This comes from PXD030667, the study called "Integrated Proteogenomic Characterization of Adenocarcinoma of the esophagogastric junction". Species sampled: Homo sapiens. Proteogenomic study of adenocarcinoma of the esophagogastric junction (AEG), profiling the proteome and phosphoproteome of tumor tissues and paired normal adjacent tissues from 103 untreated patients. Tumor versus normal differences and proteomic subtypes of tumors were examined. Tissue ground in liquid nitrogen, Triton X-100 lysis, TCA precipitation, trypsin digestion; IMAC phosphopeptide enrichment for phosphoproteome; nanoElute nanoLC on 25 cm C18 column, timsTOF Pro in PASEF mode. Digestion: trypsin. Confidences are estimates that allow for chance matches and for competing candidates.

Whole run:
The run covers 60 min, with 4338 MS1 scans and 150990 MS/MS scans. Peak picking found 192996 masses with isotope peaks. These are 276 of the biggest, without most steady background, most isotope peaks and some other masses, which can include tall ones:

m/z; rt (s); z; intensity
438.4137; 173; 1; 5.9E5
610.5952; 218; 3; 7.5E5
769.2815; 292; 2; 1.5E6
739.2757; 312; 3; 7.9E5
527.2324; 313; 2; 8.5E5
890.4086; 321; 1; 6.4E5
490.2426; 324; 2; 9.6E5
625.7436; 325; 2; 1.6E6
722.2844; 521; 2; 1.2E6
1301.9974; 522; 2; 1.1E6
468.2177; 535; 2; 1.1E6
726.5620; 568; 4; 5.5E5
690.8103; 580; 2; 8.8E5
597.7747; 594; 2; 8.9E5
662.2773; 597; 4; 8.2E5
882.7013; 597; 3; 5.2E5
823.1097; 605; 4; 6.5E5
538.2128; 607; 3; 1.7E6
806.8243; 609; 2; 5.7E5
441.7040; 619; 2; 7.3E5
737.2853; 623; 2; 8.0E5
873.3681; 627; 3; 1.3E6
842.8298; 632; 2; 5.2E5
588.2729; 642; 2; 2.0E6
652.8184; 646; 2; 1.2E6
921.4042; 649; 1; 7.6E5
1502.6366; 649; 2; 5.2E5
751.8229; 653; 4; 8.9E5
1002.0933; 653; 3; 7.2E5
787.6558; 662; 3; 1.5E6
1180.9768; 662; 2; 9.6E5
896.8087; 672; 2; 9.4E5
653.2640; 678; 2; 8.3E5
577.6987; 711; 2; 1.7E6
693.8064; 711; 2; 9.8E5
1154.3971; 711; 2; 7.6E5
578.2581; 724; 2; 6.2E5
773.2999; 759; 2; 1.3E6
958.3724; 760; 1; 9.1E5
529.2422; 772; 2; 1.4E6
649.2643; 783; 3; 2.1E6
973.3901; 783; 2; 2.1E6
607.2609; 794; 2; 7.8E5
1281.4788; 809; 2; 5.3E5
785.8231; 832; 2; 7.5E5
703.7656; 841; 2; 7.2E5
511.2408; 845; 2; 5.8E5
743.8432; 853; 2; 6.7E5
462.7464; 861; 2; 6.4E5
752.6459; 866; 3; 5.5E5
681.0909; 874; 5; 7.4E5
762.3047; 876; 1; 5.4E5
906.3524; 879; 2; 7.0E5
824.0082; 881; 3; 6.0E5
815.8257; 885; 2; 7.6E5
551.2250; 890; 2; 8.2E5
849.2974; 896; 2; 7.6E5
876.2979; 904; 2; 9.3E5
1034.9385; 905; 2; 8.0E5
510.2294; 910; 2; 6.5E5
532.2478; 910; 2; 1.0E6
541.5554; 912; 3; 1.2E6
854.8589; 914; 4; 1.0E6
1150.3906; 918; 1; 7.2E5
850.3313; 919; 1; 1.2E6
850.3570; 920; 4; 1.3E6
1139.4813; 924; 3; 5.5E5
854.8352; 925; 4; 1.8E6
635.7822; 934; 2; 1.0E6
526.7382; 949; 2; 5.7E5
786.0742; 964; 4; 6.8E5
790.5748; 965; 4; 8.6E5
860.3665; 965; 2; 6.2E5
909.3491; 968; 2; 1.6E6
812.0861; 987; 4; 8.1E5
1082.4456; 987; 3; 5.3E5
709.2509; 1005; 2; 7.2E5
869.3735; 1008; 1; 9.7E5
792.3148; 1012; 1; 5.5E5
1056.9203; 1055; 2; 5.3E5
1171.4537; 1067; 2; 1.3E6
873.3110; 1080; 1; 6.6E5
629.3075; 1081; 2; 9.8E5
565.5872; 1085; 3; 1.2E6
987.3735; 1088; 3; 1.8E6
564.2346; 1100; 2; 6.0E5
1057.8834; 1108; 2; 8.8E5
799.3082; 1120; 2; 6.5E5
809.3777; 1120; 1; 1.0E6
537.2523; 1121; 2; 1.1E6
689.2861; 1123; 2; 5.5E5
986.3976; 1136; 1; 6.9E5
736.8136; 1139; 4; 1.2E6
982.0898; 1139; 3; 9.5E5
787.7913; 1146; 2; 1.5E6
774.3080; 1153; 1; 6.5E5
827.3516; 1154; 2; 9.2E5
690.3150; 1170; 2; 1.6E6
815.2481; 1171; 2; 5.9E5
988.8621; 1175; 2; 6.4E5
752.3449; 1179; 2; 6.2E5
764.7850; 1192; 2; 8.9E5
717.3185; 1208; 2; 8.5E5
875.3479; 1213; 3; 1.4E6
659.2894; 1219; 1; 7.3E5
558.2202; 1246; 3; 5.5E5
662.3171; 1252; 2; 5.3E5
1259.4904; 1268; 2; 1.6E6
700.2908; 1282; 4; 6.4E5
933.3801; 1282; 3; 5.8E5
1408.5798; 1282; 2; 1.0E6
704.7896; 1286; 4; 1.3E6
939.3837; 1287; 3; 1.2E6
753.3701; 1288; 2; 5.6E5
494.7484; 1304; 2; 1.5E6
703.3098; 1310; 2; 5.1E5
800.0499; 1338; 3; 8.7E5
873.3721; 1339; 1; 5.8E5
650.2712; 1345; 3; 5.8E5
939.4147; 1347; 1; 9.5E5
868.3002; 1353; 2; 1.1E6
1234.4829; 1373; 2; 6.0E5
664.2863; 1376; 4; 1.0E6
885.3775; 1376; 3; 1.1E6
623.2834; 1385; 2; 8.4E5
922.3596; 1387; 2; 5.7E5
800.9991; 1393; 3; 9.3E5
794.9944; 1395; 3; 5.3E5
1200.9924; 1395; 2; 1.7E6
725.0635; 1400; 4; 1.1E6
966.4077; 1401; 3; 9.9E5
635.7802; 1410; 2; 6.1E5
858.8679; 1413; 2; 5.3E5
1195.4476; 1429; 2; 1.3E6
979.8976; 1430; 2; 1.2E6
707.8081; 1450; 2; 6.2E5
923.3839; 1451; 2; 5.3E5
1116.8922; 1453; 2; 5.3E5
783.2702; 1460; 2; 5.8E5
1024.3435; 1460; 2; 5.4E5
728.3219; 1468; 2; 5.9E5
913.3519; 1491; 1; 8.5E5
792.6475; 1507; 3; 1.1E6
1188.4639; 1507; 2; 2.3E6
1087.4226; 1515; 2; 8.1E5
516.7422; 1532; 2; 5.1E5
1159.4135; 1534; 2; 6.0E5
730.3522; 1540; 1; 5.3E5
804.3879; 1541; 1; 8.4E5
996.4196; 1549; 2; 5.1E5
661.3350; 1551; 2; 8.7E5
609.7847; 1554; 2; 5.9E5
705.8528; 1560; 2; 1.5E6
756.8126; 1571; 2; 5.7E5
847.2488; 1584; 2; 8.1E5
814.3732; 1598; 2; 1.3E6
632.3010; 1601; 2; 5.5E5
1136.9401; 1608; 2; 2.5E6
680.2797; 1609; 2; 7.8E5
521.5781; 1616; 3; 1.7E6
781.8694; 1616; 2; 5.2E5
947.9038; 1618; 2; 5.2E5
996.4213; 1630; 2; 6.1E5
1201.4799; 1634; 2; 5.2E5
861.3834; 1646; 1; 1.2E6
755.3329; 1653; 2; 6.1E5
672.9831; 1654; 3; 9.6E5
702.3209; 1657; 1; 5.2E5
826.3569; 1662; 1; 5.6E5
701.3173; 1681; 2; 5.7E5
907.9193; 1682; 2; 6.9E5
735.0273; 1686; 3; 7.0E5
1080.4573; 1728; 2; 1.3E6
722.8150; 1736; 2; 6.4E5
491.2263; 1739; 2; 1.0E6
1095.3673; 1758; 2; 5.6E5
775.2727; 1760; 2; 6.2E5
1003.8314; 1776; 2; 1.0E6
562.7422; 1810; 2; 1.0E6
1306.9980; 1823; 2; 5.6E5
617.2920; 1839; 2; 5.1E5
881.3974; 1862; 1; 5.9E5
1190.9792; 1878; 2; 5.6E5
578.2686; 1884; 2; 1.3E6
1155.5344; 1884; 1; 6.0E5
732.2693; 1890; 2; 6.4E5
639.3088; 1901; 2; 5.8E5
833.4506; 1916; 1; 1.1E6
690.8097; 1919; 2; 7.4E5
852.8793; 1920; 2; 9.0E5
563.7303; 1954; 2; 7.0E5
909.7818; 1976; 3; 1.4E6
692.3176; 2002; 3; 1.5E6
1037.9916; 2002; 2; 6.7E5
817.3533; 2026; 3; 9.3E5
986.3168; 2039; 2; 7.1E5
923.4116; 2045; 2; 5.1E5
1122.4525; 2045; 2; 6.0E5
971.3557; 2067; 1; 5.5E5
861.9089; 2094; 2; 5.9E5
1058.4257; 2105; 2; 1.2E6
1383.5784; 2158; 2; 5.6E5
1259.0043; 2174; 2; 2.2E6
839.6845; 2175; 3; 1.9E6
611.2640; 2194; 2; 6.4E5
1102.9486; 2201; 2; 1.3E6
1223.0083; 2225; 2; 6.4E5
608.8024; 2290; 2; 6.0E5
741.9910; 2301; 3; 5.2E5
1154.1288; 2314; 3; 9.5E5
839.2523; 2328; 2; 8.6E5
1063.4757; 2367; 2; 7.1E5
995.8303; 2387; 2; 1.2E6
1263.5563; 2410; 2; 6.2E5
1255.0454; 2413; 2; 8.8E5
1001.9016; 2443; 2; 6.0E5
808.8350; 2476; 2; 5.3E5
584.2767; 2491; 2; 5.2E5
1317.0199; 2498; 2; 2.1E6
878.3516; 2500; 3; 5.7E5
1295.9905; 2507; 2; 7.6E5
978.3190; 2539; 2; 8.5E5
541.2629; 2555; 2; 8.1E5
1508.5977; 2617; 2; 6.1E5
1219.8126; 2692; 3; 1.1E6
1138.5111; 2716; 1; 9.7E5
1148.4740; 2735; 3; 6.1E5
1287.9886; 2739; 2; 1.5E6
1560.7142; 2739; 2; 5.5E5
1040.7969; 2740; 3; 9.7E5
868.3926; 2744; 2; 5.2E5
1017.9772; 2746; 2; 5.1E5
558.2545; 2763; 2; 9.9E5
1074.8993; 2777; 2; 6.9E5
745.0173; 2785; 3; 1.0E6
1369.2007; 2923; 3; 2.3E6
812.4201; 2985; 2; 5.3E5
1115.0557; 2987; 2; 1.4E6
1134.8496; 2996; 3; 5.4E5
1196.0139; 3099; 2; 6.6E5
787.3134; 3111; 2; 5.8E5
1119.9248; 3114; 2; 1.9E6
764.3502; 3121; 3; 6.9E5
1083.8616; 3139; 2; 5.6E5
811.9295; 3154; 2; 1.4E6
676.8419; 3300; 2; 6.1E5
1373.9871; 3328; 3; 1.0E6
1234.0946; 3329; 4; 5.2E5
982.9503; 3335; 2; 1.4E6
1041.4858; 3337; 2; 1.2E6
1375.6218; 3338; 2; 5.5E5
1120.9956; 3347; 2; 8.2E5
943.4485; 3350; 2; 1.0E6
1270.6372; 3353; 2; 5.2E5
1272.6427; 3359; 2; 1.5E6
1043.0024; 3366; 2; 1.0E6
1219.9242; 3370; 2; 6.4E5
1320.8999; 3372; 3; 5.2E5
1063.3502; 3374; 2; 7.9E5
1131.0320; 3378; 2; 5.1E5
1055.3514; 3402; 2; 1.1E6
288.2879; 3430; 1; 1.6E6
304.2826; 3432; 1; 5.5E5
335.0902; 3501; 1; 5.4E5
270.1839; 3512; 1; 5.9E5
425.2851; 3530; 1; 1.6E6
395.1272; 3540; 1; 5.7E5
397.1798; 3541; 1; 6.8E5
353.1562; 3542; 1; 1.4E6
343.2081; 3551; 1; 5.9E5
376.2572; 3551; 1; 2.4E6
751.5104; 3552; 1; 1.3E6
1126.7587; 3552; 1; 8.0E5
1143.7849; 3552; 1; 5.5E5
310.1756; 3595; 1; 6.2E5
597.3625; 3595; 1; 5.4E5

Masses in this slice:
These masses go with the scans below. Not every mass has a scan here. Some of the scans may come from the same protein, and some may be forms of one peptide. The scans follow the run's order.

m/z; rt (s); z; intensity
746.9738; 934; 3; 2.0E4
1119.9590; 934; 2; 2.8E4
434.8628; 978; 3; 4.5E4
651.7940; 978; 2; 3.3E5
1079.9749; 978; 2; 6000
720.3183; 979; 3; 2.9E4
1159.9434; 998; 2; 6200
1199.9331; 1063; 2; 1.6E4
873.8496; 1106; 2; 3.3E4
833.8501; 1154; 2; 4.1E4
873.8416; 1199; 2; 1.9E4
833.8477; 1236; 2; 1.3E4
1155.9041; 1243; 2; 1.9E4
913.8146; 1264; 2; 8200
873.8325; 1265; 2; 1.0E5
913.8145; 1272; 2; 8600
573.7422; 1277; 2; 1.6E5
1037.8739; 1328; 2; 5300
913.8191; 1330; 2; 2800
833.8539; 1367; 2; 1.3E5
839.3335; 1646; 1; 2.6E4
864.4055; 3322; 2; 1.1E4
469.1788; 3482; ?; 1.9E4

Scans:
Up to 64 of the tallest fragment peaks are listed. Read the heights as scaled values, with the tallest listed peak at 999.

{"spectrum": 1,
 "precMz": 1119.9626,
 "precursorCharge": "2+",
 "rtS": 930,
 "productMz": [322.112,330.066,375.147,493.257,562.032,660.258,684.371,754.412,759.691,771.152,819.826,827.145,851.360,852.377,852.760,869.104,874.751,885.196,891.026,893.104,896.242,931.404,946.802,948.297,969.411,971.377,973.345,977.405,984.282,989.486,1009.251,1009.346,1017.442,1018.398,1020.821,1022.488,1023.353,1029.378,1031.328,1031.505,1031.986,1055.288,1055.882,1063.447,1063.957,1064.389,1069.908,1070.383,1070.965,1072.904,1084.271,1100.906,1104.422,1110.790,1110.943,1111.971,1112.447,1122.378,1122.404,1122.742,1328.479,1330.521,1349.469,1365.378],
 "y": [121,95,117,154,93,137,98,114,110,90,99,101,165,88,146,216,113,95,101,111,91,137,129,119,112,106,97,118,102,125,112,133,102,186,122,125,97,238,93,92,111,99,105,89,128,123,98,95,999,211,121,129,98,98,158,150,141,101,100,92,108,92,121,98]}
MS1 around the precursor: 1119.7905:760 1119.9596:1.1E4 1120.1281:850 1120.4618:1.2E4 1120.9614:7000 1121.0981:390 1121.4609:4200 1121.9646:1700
Peptide call: HAQRS[Phospho]PEASQTDS[Phospho]PVESPR
Certainty: tentative
Also possible: HAQRS[Phospho]PEASQTDSPVES[Phospho]PR, speculative; HAQRSPEAS[Phospho]QTDS[Phospho]PVESPR, speculative
Too few site-determining ions to place the modification firmly.
Protein: Tight junction protein ZO-3 (TJP3, O95049), if the peptide is right
Peak identities (first sequence): y6 = 684.371 | y7 = 851.360 | b4 = 493.257 | b5 = 660.258 | parent-H3PO4^2+ = 1070.965 | parent-H2O^2+ = 1110.943

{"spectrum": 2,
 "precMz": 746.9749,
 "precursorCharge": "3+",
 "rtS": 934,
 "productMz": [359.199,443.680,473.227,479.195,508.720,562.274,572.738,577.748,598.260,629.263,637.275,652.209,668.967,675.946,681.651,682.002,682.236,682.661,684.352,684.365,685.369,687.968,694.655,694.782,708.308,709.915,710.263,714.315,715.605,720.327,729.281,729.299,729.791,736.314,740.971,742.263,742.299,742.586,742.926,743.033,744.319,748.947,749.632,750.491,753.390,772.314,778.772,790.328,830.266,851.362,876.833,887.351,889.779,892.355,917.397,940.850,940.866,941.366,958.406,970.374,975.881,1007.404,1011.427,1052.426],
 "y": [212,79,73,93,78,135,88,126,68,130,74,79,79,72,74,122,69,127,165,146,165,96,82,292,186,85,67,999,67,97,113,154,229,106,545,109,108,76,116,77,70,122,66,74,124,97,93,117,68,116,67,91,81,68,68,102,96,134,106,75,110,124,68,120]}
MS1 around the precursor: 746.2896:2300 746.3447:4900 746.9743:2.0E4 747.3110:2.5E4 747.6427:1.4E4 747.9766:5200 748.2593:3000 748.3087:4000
Peptide call: HAQRS[Phospho]PEASQTDS[Phospho]PVESPR
Certainty: good
Protein: Tight junction protein ZO-3 (TJP3, O95049)
Peak identities: y3 = 359.199 | y6 = 684.365 | y7 = 851.362 | y10^2+ = 598.260 | y14^2+ = 790.328 | b7^2+ = 443.680 | b8^2+ = 479.195 | b11^2+ = 637.275 | b12^2+ = 694.782 | b16^2+ = 940.866 | y7-H3PO4 = 753.390 | y17-NH3^2+ = 1007.404 | b5-H3PO4 = 562.274 | b10-H2O^2+ = 577.748 | b13-H3PO4^2+ = 729.299 | b17-NH3^2+ = 975.881 | parent-H3PO4^3+ = 714.315 | parent-H2O^3+ = 740.971 | b16^2+ isotope = 941.366

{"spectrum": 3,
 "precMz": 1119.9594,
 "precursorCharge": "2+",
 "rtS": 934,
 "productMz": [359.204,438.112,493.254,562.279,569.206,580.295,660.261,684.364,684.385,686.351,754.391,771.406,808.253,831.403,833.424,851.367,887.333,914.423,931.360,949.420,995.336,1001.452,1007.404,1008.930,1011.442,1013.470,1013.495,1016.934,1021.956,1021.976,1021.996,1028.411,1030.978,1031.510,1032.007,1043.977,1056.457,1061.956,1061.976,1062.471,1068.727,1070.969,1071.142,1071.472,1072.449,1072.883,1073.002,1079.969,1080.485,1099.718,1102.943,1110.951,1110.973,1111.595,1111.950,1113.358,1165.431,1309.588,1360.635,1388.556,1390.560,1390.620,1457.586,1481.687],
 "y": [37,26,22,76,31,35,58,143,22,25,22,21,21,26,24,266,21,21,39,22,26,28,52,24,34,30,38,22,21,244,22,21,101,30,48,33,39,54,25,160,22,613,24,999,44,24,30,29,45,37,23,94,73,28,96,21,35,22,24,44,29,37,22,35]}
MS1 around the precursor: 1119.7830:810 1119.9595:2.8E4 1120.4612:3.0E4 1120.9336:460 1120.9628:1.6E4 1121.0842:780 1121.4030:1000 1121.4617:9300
Same neutral mass as scan 2, in a different charge state and at about the same time. Shared peaks include scan 2's y3, y6 and y7.
Peptide call: HAQRS[Phospho]PEASQTDS[Phospho]PVESPR
Certainty: good
Protein: Tight junction protein ZO-3 (TJP3, O95049)
Peak identities: y3 = 359.204 | y6 = 684.364 | y7 = 851.367 | b4 = 493.254 | b5 = 660.261 | b12 = 1388.556 | y14-H3PO4 = 1481.687 | y17-NH3^2+ = 1007.404 | b5-H3PO4 = 562.279 | b13-H3PO4 = 1457.586 | parent-H3PO4^2+ = 1070.969 | parent-H2O^2+ = 1110.951 | parent-H3PO4^2+ isotope = 1071.472

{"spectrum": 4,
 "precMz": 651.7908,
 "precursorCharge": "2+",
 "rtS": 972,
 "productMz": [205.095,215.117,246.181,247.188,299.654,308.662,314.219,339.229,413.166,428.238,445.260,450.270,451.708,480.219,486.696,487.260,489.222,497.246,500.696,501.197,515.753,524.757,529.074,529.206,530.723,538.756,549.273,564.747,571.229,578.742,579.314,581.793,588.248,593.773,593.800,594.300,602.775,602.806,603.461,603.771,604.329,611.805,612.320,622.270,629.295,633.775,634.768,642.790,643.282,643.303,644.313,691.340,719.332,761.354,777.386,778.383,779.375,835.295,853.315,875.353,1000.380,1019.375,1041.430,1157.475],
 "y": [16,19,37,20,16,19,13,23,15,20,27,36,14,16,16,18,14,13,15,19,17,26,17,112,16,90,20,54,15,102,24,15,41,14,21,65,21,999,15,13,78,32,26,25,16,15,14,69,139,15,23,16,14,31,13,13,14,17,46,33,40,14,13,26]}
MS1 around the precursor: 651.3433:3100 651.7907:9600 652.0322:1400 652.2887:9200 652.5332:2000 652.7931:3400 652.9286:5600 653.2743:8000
Peptide call: RRDS[Phospho]EEFGVK
Certainty: firm
Protein: Tight junction protein ZO-3 (TJP3, O95049)
Peak identities: y2 = 246.181 | y4 = 450.270 | y5 = 579.314 | y7 = 875.353 | b3 = 428.238 | b6 = 853.315 | b7 = 1000.380 | b7^2+ = 500.696 | b8^2+ = 529.206 | b9^2+ = 578.742 | y7-H3PO4 = 777.386 | y8-H2O^2+ = 486.696 | y9-H3PO4^2+ = 524.757 | y9-H2O^2+ = 564.747 | b6-H2O = 835.295 | b7-H3PO4^2+ = 451.708 | b8-H3PO4^2+ = 480.219 | parent-H3PO4^2+ = 602.806 | parent-H2O^2+ = 642.790 | parent-NH3^2+ = 643.282 | internal FG = 205.095 | y7-H3PO4 isotope = 778.383

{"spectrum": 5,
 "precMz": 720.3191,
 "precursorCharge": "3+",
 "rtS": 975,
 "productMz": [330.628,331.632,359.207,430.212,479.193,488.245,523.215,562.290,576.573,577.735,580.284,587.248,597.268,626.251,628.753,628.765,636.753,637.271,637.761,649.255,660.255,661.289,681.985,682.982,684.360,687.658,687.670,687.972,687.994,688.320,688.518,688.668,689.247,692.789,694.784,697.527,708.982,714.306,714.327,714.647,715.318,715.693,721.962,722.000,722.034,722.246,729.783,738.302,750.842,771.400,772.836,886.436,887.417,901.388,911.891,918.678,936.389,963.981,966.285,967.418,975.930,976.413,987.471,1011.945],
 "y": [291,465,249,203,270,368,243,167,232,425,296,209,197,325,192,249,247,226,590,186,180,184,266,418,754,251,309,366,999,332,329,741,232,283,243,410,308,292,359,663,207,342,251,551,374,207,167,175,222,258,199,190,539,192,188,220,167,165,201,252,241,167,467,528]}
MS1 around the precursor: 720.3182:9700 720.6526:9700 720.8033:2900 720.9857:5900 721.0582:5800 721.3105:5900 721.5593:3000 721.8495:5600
Relative to scan 2, this peptide measures about 79.97 Da lighter. Shared peaks include scan 2's b8^2+, b11^2+, b12^2+, y3 and y6. Moved by the same mass: scan 2's y7 to 771.400.
Peptide call: HAQRS[Phospho]PEASQTDSPVESPR
Certainty: firm
Protein: Tight junction protein ZO-3 (TJP3, O95049)
Peak identities: y3 = 359.207 | y4 = 488.245 | y6 = 684.360 | y7 = 771.400 | y8 = 886.436 | y9 = 987.471 | y16^2+ = 911.891 | y17^2+ = 975.930 | b5 = 660.255 | b5^2+ = 330.628 | b8^2+ = 479.193 | b11^2+ = 637.271 | b12^2+ = 694.784 | b13^2+ = 738.302 | y17-NH3^2+ = 967.418 | b5-H3PO4 = 562.290 | b8-H3PO4^2+ = 430.212 | b10-H2O^2+ = 577.735 | b11-NH3^2+ = 628.753 | b13-NH3^2+ = 729.783 | parent-H3PO4^3+ = 687.658 | parent-H2O^3+ = 714.327 | parent-NH3^3+ = 714.647

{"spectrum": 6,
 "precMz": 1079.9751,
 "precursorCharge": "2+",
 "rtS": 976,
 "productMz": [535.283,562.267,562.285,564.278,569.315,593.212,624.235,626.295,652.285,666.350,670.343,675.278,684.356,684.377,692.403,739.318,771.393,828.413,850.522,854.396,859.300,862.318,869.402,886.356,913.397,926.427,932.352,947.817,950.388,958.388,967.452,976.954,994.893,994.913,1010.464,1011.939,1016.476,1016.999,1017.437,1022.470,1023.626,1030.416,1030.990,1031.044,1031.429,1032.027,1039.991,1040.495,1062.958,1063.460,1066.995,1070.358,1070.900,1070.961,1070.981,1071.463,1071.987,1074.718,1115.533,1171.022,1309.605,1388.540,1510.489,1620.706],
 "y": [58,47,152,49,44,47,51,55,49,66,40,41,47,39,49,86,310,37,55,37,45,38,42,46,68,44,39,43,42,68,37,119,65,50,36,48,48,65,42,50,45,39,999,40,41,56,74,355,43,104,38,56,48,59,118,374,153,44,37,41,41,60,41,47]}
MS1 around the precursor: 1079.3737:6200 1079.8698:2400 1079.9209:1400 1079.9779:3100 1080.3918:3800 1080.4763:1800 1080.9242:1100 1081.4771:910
Relative to scan 3, this peptide measures about 79.97 Da lighter. Shared peaks include scan 3's b12 and y6. Moved by the same mass: that scan's y7 to 771.393.
Peptide call: HAQRS[Phospho]PEASQTDSPVESPR
Certainty: good
Protein: Tight junction protein ZO-3 (TJP3, O95049)
Peak identities: y6 = 684.377 | y7 = 771.393 | y10 = 1115.533 | b7 = 886.356 | b12 = 1388.540 | y5-H2O = 569.315 | y6-H2O = 666.350 | y8-NH3 = 869.402 | b5-H3PO4 = 562.285 | b6-H2O = 739.318 | parent-H3PO4^2+ = 1030.990 | parent-H2O^2+ = 1070.981 | parent-NH3^2+ = 1071.463

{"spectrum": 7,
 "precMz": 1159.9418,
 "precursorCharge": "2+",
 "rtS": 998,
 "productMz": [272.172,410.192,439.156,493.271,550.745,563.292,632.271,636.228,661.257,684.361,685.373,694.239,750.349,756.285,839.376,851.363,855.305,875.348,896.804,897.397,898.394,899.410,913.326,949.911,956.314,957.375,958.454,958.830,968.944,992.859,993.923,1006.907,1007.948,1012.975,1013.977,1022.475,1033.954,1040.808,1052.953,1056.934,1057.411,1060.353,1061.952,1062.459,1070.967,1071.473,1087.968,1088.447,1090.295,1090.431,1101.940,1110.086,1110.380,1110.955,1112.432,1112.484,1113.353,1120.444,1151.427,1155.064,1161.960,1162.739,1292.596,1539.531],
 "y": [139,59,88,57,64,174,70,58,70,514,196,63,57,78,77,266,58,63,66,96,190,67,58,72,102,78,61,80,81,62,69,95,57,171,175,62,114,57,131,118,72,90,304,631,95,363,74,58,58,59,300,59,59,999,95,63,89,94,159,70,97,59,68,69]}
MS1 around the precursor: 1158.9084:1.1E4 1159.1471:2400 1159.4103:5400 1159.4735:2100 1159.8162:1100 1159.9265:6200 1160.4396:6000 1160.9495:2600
Peptide call: HAQRS[Phospho]PEAS[Phospho]QTDS[Phospho]PVESPR
Certainty: tentative
Also possible: HAQRS[Phospho]PEASQT[Phospho]DS[Phospho]PVESPR, speculative
Too few site-determining ions to place the modification firmly.
Protein: Tight junction protein ZO-3 (TJP3, O95049), if the peptide is right
Peak identities (first sequence): y2 = 272.172 | y6 = 684.361 | y7 = 851.363 | b4 = 493.271 | b8 = 957.375 | y17-H3PO4^2+ = 1006.907 | parent-H3PO4^2+ = 1110.955 | parent-NH3^2+ = 1151.427 | internal PEAS[Phospho]QT = 694.239

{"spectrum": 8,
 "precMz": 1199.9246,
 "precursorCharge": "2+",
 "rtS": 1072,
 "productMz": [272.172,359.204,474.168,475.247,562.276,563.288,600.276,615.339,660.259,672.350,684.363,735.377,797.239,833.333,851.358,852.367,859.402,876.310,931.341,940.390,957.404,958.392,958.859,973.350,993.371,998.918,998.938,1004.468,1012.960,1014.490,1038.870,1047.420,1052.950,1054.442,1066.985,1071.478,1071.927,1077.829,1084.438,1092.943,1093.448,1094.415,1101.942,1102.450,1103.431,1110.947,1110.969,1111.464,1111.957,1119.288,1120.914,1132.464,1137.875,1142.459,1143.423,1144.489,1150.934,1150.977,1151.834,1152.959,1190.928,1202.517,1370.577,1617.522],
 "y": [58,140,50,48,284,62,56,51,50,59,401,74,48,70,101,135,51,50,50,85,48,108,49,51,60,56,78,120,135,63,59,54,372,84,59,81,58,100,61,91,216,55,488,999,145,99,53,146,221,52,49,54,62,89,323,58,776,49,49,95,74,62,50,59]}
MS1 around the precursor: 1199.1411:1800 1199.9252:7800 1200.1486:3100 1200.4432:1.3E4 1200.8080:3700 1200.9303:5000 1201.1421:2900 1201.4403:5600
Against scan 3, this peptide measures about 159.93 Da heavier. The peaks in common include scan 3's b5, y3, y6 and y7.
Peptide call: HAQRS[Phospho]PEAS[Phospho]QT[Phospho]DS[Phospho]PVESPR
Certainty: fair
Protein: Tight junction protein ZO-3 (TJP3, O95049), if the peptide is right
Peak identities: y2 = 272.172 | y3 = 359.204 | y6 = 684.363 | y7 = 851.358 | b5 = 660.259 | b8 = 957.404 | b4-H2O = 475.247 | b5-H3PO4 = 562.276 | b8-H3PO4 = 859.402 | b13-H3PO4 = 1617.522 | parent-H3PO4^2+ = 1150.934 | parent-H2O^2+ = 1190.928

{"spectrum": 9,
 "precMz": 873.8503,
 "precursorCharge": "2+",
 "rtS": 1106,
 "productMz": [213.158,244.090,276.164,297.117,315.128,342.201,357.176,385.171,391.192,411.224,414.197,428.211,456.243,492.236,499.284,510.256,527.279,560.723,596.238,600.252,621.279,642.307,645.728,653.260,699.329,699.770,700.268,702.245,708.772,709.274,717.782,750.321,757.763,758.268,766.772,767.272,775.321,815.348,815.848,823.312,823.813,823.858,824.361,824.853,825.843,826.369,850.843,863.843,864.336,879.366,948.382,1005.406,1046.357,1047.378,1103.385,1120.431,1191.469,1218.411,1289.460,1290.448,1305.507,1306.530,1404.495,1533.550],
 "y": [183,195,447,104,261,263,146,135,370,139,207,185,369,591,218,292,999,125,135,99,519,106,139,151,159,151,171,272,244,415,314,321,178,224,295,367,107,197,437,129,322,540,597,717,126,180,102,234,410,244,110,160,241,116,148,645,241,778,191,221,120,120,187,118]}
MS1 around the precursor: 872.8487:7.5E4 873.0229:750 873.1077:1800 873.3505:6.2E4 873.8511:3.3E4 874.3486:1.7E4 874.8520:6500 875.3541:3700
Peptide call: SPEASQTDS[Phospho]PVES[Phospho]PR
Certainty: tentative
Protein: Tight junction protein ZO-3 (TJP3, O95049), if the peptide is right
Peak identities: y8 = 1046.357 | b4 = 385.171 | b6 = 600.252 | y8-H3PO4 = 948.382 | y12-NH3^2+ = 708.772 | a4 = 357.176 | parent-H3PO4^2+ = 824.853 | y12-NH3^2+ isotope = 709.274

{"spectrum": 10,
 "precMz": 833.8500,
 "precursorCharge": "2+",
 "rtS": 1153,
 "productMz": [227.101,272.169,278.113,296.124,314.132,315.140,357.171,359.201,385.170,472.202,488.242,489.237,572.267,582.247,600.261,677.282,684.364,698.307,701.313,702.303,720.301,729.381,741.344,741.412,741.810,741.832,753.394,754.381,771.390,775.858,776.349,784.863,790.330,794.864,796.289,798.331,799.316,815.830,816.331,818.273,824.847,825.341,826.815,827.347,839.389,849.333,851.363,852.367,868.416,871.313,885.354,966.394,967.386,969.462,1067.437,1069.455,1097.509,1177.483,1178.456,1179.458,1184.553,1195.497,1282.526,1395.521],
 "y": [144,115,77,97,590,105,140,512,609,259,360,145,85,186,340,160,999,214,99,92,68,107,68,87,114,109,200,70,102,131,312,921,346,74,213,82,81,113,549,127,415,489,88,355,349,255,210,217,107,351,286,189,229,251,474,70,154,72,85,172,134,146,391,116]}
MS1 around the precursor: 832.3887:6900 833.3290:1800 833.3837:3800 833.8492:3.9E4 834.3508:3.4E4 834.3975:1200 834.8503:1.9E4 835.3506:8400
Relative to scan 5, the neutral mass is about 492.25 Da lighter. Shared peaks include that scan's y3, y4 and y6.
Peptide call: SPEASQTDS[Phospho]PVESPR
Certainty: firm
Protein: Tight junction protein ZO-3 (TJP3, O95049)
Peak identities: y2 = 272.169 | y3 = 359.201 | y4 = 488.242 | y6 = 684.364 | y7 = 851.363 | y8 = 966.394 | y9 = 1067.437 | y10 = 1195.497 | y11 = 1282.526 | y12^2+ = 677.282 | y13^2+ = 741.810 | y14^2+ = 790.330 | b3 = 314.132 | b4 = 385.170 | b5 = 472.202 | b6 = 600.261 | b7 = 701.313 | b8 = 816.331 | b11 = 1179.458 | b13 = 1395.521 | y7-H3PO4 = 753.394 | y8-H3PO4 = 868.416 | y9-H3PO4 = 969.462 | y10-H3PO4 = 1097.509 | y10-H2O = 1177.483 | y10-NH3 = 1178.456 | y11-H3PO4 = 1184.553 | y14-H3PO4^2+ = 741.344 | b3-H2O = 296.124 | b6-H2O = 582.247 | b8-H2O = 798.331 | b8-NH3 = 799.316 | b9-H3PO4 = 885.354 | a6 = 572.267 | parent-H3PO4^2+ = 784.863 | parent-H2O^2+ = 824.847 | parent-NH3^2+ = 825.341 | internal PE = 227.101 | y7 isotope = 852.367

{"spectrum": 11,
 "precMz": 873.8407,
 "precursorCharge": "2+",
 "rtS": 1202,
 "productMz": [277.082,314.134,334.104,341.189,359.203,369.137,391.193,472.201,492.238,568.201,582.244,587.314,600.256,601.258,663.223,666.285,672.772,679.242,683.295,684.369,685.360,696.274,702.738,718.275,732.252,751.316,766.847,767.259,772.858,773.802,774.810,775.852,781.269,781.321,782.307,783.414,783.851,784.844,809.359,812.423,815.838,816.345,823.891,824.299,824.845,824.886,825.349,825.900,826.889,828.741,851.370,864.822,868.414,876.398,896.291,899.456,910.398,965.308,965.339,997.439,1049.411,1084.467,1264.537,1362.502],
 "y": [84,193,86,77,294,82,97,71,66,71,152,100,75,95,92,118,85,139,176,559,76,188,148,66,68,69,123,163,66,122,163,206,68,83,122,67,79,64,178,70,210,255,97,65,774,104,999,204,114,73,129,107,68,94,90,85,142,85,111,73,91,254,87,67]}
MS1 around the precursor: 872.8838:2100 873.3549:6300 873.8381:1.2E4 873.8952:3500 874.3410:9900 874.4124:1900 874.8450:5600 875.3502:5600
Relative to scan 10, the neutral mass is about 79.98 Da heavier. Shared peaks include that scan's b3, b5, b6, y3, y6 and y7. Moved by the same mass: that scan's y11 to 1362.502.
Peptide call: SPEASQT[Phospho]DS[Phospho]PVESPR
Certainty: good
Protein: Tight junction protein ZO-3 (TJP3, O95049)
Peak identities: y3 = 359.203 | y5 = 587.314 | y6 = 684.369 | y7 = 851.370 | y11 = 1362.502 | b3 = 314.134 | b5 = 472.201 | b6 = 600.256 | b7 = 781.269 | b8 = 896.291 | y3-H2O = 341.189 | y8-H3PO4 = 868.414 | y9-H3PO4 = 1049.411 | y11-H3PO4 = 1264.537 | y14-H3PO4^2+ = 781.321 | b6-H2O = 582.244 | b7-H3PO4 = 683.295 | b9-H3PO4 = 965.339 | parent-H3PO4^2+ = 824.845 | parent-H2O^2+ = 864.822 | parent-H3PO4^2+ isotope = 825.349

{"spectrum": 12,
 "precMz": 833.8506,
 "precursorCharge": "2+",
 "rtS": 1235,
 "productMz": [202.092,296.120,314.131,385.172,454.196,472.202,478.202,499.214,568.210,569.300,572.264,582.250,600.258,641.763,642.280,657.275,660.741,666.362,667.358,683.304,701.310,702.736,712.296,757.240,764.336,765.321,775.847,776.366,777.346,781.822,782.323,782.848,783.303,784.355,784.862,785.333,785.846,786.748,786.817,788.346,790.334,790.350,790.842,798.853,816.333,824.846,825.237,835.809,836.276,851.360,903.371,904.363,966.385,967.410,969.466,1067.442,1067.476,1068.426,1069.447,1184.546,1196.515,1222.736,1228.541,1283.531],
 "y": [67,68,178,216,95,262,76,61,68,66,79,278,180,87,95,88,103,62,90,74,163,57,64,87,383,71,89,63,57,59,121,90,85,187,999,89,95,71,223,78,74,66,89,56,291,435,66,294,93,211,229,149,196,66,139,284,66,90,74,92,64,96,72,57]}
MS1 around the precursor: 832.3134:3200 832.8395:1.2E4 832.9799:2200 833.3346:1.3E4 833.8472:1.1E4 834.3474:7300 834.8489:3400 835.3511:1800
The same precursor as scan 10. A modification may sit on another residue here, which would move the fragments between the two sites. Recurring here: that scan's b5, b6, b7, b8, y7, y8, y9 and y14^2+.
Peptide call: SPEASQTDSPVES[Phospho]PR
Certainty: firm
Protein: Tight junction protein ZO-3 (TJP3, O95049)
Peak identities: y4 = 568.210 | y6 = 764.336 | y7 = 851.360 | y8 = 966.385 | y9 = 1067.442 | y11^2+ = 641.763 | y14^2+ = 790.334 | b3 = 314.131 | b4 = 385.172 | b5 = 472.202 | b6 = 600.258 | b7 = 701.310 | b8 = 816.333 | b9 = 903.371 | b12 = 1228.541 | y5-H3PO4 = 569.300 | y6-H3PO4 = 666.362 | y9-H3PO4 = 969.466 | y11-H3PO4 = 1184.546 | y14-NH3^2+ = 781.822 | b3-H2O = 296.120 | b5-H2O = 454.196 | b6-H2O = 582.250 | b7-H2O = 683.304 | a6 = 572.264 | parent-H3PO4^2+ = 784.862 | parent-H2O^2+ = 824.846 | y14^2+ isotope = 790.842

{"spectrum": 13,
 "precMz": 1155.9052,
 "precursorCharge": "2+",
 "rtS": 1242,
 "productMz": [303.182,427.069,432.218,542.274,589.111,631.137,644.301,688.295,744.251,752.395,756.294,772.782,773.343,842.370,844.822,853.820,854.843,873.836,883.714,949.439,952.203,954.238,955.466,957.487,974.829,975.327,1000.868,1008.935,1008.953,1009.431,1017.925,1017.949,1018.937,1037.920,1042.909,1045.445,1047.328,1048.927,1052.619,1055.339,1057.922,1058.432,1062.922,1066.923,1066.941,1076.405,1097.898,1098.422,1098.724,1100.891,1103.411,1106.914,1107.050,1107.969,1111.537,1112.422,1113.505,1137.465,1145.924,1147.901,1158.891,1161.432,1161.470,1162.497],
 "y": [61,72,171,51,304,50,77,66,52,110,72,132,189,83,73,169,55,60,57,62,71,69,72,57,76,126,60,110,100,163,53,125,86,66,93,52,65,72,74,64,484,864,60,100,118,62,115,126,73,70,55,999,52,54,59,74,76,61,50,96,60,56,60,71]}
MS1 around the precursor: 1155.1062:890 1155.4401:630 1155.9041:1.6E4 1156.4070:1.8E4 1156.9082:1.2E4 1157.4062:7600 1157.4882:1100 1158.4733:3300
Peptide call: RES[Phospho]S[Phospho]VDS[Phospho]RTIS[Phospho]EPDEQR
Certainty: speculative
Also possible: RES[Phospho]SVDS[Phospho]RT[Phospho]IS[Phospho]EPDEQR, speculative; RESS[Phospho]VDS[Phospho]RT[Phospho]IS[Phospho]EPDEQR, speculative; RES[Phospho]S[Phospho]VDSRT[Phospho]IS[Phospho]EPDEQR, speculative
Too few site-determining ions to place the modification firmly.
Protein: Tight junction protein ZO-3 (TJP3, O95049), if the peptide is right
Peak identities (first sequence): y2 = 303.182 | y3 = 432.218 | y5 = 644.301 | y6 = 773.343 | y7-H3PO4 = 842.370 | y8-H3PO4 = 955.466 | y9-NH3 = 1137.465 | parent-H3PO4^2+ = 1106.914

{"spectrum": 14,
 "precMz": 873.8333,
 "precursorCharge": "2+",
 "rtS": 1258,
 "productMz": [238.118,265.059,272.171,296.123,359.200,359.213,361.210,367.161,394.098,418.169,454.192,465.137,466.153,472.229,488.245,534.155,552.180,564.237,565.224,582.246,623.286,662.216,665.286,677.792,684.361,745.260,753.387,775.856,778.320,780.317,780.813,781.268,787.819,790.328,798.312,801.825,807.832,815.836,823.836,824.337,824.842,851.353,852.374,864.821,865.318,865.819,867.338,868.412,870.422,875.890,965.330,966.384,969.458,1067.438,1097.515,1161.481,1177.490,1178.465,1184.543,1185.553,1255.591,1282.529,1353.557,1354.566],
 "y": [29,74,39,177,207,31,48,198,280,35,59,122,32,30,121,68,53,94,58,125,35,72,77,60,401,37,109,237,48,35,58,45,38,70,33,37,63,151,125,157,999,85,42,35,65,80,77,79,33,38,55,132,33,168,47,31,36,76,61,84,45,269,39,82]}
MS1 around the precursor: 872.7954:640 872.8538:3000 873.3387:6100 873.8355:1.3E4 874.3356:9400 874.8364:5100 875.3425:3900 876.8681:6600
The same precursor as scan 11. A modification may sit on another residue here, which would move the fragments between the two sites. Shared peaks include that scan's b7, y3, y6 and y7.
Peptide call: S[Phospho]PEASQTDS[Phospho]PVESPR
Certainty: firm
Protein: Tight junction protein ZO-3 (TJP3, O95049)
Peak identities: y2 = 272.171 | y3 = 359.200 | y4 = 488.245 | y6 = 684.361 | y7 = 851.353 | y8 = 966.384 | y9 = 1067.438 | y11 = 1282.529 | y12 = 1353.557 | y14^2+ = 790.328 | b2 = 265.059 | b3 = 394.098 | b4 = 465.137 | b5 = 552.180 | b7 = 781.268 | y7-H3PO4 = 753.387 | y8-H3PO4 = 868.412 | y9-H3PO4 = 969.458 | y10-H3PO4 = 1097.515 | y10-H2O = 1177.490 | y10-NH3 = 1178.465 | y11-H3PO4 = 1184.543 | y12-H3PO4 = 1255.591 | b3-H3PO4 = 296.123 | b4-H3PO4 = 367.161 | b5-H3PO4 = 454.192 | b5-H2O = 534.155 | b6-H3PO4 = 582.246 | b6-H2O = 662.216 | b8-H3PO4 = 798.312 | b9-H3PO4 = 965.330 | parent-H3PO4^2+ = 824.842 | parent-H2O^2+ = 864.821 | parent-NH3^2+ = 865.318 | parent-NH3^2+ isotope = 865.819 | y11-H3PO4 isotope = 1185.553

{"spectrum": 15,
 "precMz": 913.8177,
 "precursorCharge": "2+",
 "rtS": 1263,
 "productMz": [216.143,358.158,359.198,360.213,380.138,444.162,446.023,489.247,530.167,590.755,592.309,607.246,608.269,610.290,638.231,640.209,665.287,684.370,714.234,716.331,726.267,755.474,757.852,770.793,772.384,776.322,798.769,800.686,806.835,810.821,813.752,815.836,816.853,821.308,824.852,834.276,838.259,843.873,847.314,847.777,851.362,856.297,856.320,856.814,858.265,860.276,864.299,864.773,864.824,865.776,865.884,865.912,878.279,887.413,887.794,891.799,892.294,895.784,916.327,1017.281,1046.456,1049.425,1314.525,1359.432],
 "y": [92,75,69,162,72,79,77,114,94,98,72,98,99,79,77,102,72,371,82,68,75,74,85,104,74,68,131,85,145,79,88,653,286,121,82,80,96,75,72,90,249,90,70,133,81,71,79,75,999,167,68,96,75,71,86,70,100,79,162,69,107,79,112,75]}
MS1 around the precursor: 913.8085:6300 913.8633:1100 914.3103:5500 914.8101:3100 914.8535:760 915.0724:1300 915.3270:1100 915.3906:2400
Peptide call: S[Phospho]PEASQT[Phospho]DS[Phospho]PVESPR
Certainty: tentative
Also possible: S[Phospho]PEAS[Phospho]QTDS[Phospho]PVESPR, speculative; SPEAS[Phospho]QT[Phospho]DS[Phospho]PVESPR, speculative
Too few site-determining ions to place the modification firmly.
Protein: Tight junction protein ZO-3 (TJP3, O95049), if the peptide is right
Peak identities (first sequence): y3 = 359.198 | y6 = 684.370 | y7 = 851.362 | y10^2+ = 638.231 | y9-H3PO4 = 1049.425 | y14-H2O^2+ = 821.308 | b8-H3PO4 = 878.279 | parent-H3PO4^2+ = 864.824

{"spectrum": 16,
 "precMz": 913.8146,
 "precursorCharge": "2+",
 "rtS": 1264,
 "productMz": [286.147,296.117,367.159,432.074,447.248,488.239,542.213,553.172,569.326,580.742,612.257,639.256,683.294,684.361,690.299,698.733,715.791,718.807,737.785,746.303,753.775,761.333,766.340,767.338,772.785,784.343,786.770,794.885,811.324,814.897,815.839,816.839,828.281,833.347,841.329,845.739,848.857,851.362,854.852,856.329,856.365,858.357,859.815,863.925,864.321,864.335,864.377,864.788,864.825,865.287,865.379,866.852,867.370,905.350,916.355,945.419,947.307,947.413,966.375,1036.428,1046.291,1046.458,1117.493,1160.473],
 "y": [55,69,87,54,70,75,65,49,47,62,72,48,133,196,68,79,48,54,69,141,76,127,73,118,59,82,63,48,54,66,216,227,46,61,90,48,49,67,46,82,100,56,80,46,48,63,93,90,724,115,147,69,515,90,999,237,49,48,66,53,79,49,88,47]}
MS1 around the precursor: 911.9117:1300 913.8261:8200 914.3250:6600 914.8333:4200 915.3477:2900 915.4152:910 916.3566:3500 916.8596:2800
Peptide call: S[Phospho]PEAS[Phospho]QTDS[Phospho]PVESPR
Certainty: tentative
Also possible: S[Phospho]PEASQT[Phospho]DS[Phospho]PVESPR, speculative; SPEAS[Phospho]QT[Phospho]DS[Phospho]PVESPR, speculative
Too few site-determining ions to place the modification firmly.
Protein: Tight junction protein ZO-3 (TJP3, O95049), if the peptide is right
Peak identities (first sequence): y4 = 488.239 | y6 = 684.361 | y7 = 851.362 | y8 = 966.375 | y7-H2O = 833.347 | y13-H2O^2+ = 772.785 | b4-H3PO4 = 367.159 | parent-H3PO4^2+ = 864.825

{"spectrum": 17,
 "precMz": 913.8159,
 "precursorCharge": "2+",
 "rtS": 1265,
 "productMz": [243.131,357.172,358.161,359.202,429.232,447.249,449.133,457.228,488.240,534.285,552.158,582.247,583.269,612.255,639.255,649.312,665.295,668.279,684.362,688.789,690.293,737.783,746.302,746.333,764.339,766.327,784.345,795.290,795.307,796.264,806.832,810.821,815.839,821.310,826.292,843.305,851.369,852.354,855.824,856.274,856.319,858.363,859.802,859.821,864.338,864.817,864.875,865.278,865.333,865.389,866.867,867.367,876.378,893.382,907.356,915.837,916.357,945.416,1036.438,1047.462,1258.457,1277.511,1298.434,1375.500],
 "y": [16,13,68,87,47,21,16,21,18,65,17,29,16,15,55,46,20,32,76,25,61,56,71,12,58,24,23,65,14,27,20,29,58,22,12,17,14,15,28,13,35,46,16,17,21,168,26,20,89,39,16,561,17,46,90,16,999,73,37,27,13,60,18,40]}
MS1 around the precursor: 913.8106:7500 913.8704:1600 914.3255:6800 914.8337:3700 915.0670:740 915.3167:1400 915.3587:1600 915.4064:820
Peptide call: S[Phospho]PEAS[Phospho]QTDS[Phospho]PVESPR
Certainty: tentative
Also possible: S[Phospho]PEASQT[Phospho]DS[Phospho]PVESPR, speculative
Too few site-determining ions to place the modification firmly.
Protein: Tight junction protein ZO-3 (TJP3, O95049), if the peptide is right
Peak identities (first sequence): y3 = 359.202 | y4 = 488.240 | y6 = 684.362 | y7 = 851.369 | y12-H3PO4^2+ = 668.279 | y14-H2O^2+ = 821.310 | parent-H3PO4^2+ = 864.817

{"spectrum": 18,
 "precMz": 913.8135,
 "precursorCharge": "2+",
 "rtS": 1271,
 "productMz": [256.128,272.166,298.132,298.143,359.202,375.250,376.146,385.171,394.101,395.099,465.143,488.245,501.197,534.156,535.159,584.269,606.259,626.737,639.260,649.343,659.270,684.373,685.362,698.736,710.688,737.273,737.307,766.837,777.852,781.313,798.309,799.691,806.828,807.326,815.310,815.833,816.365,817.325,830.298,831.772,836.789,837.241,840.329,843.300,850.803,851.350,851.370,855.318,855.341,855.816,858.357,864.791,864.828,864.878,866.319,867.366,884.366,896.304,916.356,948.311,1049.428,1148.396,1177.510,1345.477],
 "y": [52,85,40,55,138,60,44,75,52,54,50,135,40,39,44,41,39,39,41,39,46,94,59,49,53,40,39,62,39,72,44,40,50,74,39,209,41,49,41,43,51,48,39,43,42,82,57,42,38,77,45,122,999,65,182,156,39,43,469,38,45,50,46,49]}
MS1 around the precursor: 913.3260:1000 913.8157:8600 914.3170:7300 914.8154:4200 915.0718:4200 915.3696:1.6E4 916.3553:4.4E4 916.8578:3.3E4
Compared with scan 11, this peptide measures about 79.95 Da heavier. Recurring here: that scan's y3, y6 and y7.
Peptide call: S[Phospho]PEASQT[Phospho]DS[Phospho]PVESPR
Certainty: fair
Also possible: S[Phospho]PEAS[Phospho]QTDS[Phospho]PVESPR, speculative
Too few site-determining ions to place the modification firmly.
Protein: Tight junction protein ZO-3 (TJP3, O95049)
Peak identities (first sequence): y3 = 359.202 | y4 = 488.245 | y6 = 684.373 | y7 = 851.370 | b3 = 394.101 | b4 = 465.143 | y9-H3PO4 = 1049.428 | y10-H3PO4 = 1177.510 | y11-NH3 = 1345.477 | b5-H2O = 534.156 | parent-H3PO4^2+ = 864.828 | internal PEA = 298.143 | internal PEAS = 385.171

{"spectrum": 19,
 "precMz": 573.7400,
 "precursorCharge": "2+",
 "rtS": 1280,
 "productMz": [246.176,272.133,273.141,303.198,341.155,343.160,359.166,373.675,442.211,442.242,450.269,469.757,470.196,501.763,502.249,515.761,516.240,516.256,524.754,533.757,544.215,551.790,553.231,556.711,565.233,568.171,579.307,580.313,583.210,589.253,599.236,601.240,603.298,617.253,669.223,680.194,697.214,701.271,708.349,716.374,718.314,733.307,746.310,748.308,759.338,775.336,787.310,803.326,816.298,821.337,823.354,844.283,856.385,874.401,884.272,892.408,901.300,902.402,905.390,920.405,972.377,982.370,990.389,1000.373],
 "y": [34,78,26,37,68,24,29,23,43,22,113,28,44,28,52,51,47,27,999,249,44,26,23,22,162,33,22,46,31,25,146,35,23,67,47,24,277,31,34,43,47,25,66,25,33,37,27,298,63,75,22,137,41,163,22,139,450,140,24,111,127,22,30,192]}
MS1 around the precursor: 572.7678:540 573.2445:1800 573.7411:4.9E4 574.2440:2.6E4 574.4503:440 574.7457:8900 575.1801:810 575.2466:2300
Against scan 4, this peptide measures about 156.10 Da lighter. Recurring here: that scan's y2, y4 and y5. Shifted by that mass: scan 4's b3 to 272.133 (b2 here), b6 to 697.214 (b5 here), b7 to 844.283 (b6 here).
Peptide call: RDS[Phospho]EEFGVK
Certainty: firm
Protein: Tight junction protein ZO-3 (TJP3, O95049)
Peak identities: y2 = 246.176 | y3 = 303.198 | y4 = 450.269 | y5 = 579.307 | y6 = 708.349 | y8 = 990.389 | b2 = 272.133 | b4 = 568.171 | b5 = 697.214 | b6 = 844.283 | b7 = 901.300 | b8 = 1000.373 | y8-H3PO4 = 892.408 | y8-H2O = 972.377 | b3-H3PO4 = 341.155 | b4-H3PO4 = 470.196 | b5-H3PO4 = 599.236 | b5-NH3 = 680.194 | b6-H3PO4 = 746.310 | b7-H3PO4 = 803.326 | b7-NH3 = 884.272 | b8-H3PO4 = 902.402 | b8-H2O = 982.370 | a5 = 669.223 | parent-H3PO4^2+ = 524.754 | parent-NH3^2+ = 565.233

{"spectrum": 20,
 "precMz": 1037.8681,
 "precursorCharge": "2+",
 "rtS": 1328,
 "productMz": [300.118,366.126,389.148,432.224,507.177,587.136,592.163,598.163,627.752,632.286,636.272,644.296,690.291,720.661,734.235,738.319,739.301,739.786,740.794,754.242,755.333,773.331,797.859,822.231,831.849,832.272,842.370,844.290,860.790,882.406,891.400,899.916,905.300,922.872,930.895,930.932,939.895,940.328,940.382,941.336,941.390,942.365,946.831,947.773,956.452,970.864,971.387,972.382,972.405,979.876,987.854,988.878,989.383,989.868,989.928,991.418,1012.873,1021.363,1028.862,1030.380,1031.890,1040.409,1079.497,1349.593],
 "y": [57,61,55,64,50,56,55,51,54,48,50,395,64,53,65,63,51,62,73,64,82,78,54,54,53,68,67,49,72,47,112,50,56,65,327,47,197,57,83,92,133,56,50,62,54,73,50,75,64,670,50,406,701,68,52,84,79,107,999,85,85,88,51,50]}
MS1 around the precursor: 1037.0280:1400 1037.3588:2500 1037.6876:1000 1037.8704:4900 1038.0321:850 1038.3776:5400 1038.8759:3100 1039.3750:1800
Peptide call: ESS[Phospho]VDS[Phospho]RTIS[Phospho]EPDEQR
Certainty: speculative
Also possible: ES[Phospho]SVDS[Phospho]RTIS[Phospho]EPDEQR, speculative
Too few site-determining ions to place the modification firmly.
Protein: Tight junction protein ZO-3 (TJP3, O95049), if the peptide is right
Peak identities (first sequence): y3 = 432.224 | y5 = 644.296 | y6 = 773.331 | y7 = 940.328 | y11^2+ = 739.301 | b5 = 598.163 | y6-H2O = 755.333 | y7-H3PO4 = 842.370 | y11-H3PO4^2+ = 690.291 | parent-H3PO4^2+ = 988.878 | parent-H2O^2+ = 1028.862 | parent-H3PO4^2+ isotope = 989.383

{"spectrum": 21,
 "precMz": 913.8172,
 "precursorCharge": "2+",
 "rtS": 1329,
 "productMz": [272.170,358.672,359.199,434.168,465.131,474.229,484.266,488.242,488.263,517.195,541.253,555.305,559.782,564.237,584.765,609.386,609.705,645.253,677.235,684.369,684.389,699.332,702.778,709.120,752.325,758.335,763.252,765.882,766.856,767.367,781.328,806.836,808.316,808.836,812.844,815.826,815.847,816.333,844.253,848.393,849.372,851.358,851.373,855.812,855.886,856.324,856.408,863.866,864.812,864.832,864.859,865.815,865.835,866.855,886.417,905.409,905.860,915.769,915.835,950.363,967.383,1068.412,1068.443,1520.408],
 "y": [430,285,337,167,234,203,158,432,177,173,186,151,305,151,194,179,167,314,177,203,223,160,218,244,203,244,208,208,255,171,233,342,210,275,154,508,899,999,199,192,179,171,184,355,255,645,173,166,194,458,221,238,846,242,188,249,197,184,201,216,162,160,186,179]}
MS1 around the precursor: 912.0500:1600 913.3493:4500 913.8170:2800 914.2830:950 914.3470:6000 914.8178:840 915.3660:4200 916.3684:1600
Compared with scan 11, the neutral mass is about 79.95 Da heavier. Recurring here: scan 11's y3, y6 and y7.
Peptide call: S[Phospho]PEAS[Phospho]QTDS[Phospho]PVESPR
Certainty: tentative
Also possible: S[Phospho]PEASQT[Phospho]DS[Phospho]PVESPR, speculative
Too few site-determining ions to place the modification firmly.
Protein: Tight junction protein ZO-3 (TJP3, O95049)
Peak identities (first sequence): y2 = 272.170 | y3 = 359.199 | y4 = 488.242 | y6 = 684.369 | y7 = 851.373 | b4 = 465.131 | y14-H3PO4^2+ = 781.328 | b7-H3PO4 = 763.252 | parent-H3PO4^2+ = 864.832

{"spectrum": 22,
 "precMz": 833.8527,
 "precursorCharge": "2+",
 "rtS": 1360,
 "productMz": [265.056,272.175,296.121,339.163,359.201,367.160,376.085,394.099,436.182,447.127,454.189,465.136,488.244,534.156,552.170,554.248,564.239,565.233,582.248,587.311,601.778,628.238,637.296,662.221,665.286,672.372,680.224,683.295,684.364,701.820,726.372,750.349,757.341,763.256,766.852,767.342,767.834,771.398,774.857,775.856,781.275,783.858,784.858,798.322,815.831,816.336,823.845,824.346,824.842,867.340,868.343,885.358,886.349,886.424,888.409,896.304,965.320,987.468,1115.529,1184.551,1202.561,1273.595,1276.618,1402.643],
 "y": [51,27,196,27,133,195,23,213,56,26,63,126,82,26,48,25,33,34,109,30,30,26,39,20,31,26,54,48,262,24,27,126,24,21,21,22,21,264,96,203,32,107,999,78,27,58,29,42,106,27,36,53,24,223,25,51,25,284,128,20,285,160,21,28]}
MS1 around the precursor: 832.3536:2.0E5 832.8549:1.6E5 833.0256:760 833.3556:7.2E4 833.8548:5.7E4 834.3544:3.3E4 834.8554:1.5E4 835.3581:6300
Same precursor as scan 10, but 3 min later. A modification may sit on another residue here, which would move the fragments between the two sites. Shared peaks include that scan's y2, y3, y4 and y6.
Peptide call: S[Phospho]PEASQTDSPVESPR
Certainty: firm
Protein: Tight junction protein ZO-3 (TJP3, O95049)
Peak identities: y2 = 272.175 | y3 = 359.201 | y4 = 488.244 | y5 = 587.311 | y6 = 684.364 | y7 = 771.398 | y8 = 886.424 | y9 = 987.468 | y10 = 1115.529 | y11 = 1202.561 | y11^2+ = 601.778 | y12 = 1273.595 | y12^2+ = 637.296 | y13 = 1402.643 | y13^2+ = 701.820 | y14^2+ = 750.349 | b2 = 265.056 | b3 = 394.099 | b4 = 465.136 | b5 = 552.170 | b6 = 680.224 | b7 = 781.275 | b8 = 896.304 | y11-H2O = 1184.551 | b3-H3PO4 = 296.121 | b3-H2O = 376.085 | b4-H3PO4 = 367.160 | b4-H2O = 447.127 | b5-H3PO4 = 454.189 | b5-H2O = 534.156 | b6-H3PO4 = 582.248 | b6-H2O = 662.221 | b7-H3PO4 = 683.295 | b7-H2O = 763.256 | b8-H3PO4 = 798.322 | b9-H3PO4 = 885.358 | b9-H2O = 965.320 | parent-H3PO4^2+ = 784.858 | parent-H2O^2+ = 824.842

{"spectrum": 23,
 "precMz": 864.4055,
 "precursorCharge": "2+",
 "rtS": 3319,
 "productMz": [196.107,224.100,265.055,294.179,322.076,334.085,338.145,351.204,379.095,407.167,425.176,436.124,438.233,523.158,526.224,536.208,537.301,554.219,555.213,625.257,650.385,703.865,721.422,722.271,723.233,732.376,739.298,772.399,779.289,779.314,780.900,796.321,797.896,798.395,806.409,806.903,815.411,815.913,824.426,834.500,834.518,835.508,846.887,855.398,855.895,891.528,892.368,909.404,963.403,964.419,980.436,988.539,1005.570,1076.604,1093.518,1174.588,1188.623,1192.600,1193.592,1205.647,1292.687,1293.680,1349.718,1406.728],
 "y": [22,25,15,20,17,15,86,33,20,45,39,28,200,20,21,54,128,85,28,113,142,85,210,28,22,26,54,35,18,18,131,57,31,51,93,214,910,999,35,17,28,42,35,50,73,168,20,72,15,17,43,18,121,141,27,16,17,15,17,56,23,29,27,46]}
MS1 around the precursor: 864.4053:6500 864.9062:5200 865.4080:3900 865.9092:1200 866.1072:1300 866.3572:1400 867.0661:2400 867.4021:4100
Peptide call: S[Phospho]PGGGSEANGLALVSGFK
Certainty: firm
Protein: Tight junction protein ZO-3 (TJP3, O95049)
Peak identities: y2 = 294.179 | y3 = 351.204 | y4 = 438.233 | y5 = 537.301 | y6 = 650.385 | y7 = 721.422 | y8 = 834.500 | y9 = 891.528 | y10 = 1005.570 | y11 = 1076.604 | y12 = 1205.647 | y13 = 1292.687 | y14 = 1349.718 | y15 = 1406.728 | y15^2+ = 703.865 | y16^2+ = 732.376 | y17^2+ = 780.900 | b2 = 265.055 | b3 = 322.076 | b4 = 379.095 | b5 = 436.124 | b6 = 523.158 | b8 = 723.233 | y10-NH3 = 988.539 | y12-NH3 = 1188.623 | y17-NH3^2+ = 772.399 | b3-H3PO4 = 224.100 | b5-H3PO4 = 338.145 | b6-H3PO4 = 425.176 | b7-H3PO4 = 554.219 | b8-H3PO4 = 625.257 | b9-H3PO4 = 739.298 | b10-H3PO4 = 796.321 | b11-H3PO4 = 909.404 | b12-H3PO4 = 980.436 | b13-H3PO4 = 1093.518 | b14-H3PO4 = 1192.600 | parent-H3PO4^2+ = 815.411 | parent-H2O^2+ = 855.398 | parent-NH3^2+ = 855.895 | parent-H3PO4^2+ isotope = 815.913 | y13 isotope = 1293.680

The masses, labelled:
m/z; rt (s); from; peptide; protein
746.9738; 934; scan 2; HAQRS[Phospho]PEASQTDS[Phospho]PVESPR; TJP3
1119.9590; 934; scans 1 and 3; HAQRS[Phospho]PEASQTDS[Phospho]PVESPR; TJP3
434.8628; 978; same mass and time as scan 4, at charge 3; RRDS[Phospho]EEFGVK; TJP3
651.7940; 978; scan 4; RRDS[Phospho]EEFGVK; TJP3
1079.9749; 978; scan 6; HAQRS[Phospho]PEASQTDSPVESPR; TJP3
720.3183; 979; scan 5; HAQRS[Phospho]PEASQTDSPVESPR; TJP3
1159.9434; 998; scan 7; HAQRS[Phospho]PEAS[Phospho]QTDS[Phospho]PVESPR (only a guess); TJP3, if the peptide is right
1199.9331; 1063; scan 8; HAQRS[Phospho]PEAS[Phospho]QT[Phospho]DS[Phospho]PVESPR (uncertain); TJP3, if the peptide is right
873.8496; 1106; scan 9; SPEASQTDS[Phospho]PVES[Phospho]PR (uncertain); TJP3, if the peptide is right
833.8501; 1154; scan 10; SPEASQTDS[Phospho]PVESPR; TJP3
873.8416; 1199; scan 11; SPEASQT[Phospho]DS[Phospho]PVESPR; TJP3
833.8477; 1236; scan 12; SPEASQTDSPVES[Phospho]PR; TJP3
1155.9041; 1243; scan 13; RES[Phospho]S[Phospho]VDS[Phospho]RTIS[Phospho]EPDEQR (only a guess); TJP3, if the peptide is right
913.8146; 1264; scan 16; S[Phospho]PEAS[Phospho]QTDS[Phospho]PVESPR (only a guess); TJP3, if the peptide is right
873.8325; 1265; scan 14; S[Phospho]PEASQTDS[Phospho]PVESPR; TJP3
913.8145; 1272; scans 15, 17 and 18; S[Phospho]PEASQT[Phospho]DS[Phospho]PVESPR (site uncertain); TJP3
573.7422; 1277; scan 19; RDS[Phospho]EEFGVK; TJP3
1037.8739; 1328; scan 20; ESS[Phospho]VDS[Phospho]RTIS[Phospho]EPDEQR (only a guess); TJP3, if the peptide is right
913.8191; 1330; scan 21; S[Phospho]PEAS[Phospho]QTDS[Phospho]PVESPR (site uncertain); TJP3
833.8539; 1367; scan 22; S[Phospho]PEASQTDSPVESPR; TJP3
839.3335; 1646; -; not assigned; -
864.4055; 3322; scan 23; S[Phospho]PGGGSEANGLALVSGFK; TJP3
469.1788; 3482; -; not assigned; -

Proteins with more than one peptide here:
- Scans 2, 3, 4, 5, 6, 10, 11, 12, 14, 18, 19, 21, 22 and 23: 5 peptides of Tight junction protein ZO-3 (TJP3, O95049). These scans cover residues 164-181, 200-209 and 315-333 of its 919 residues. Scans 1, 7, 8, 9, 13, 15, 16, 17 and 20 may belong here too.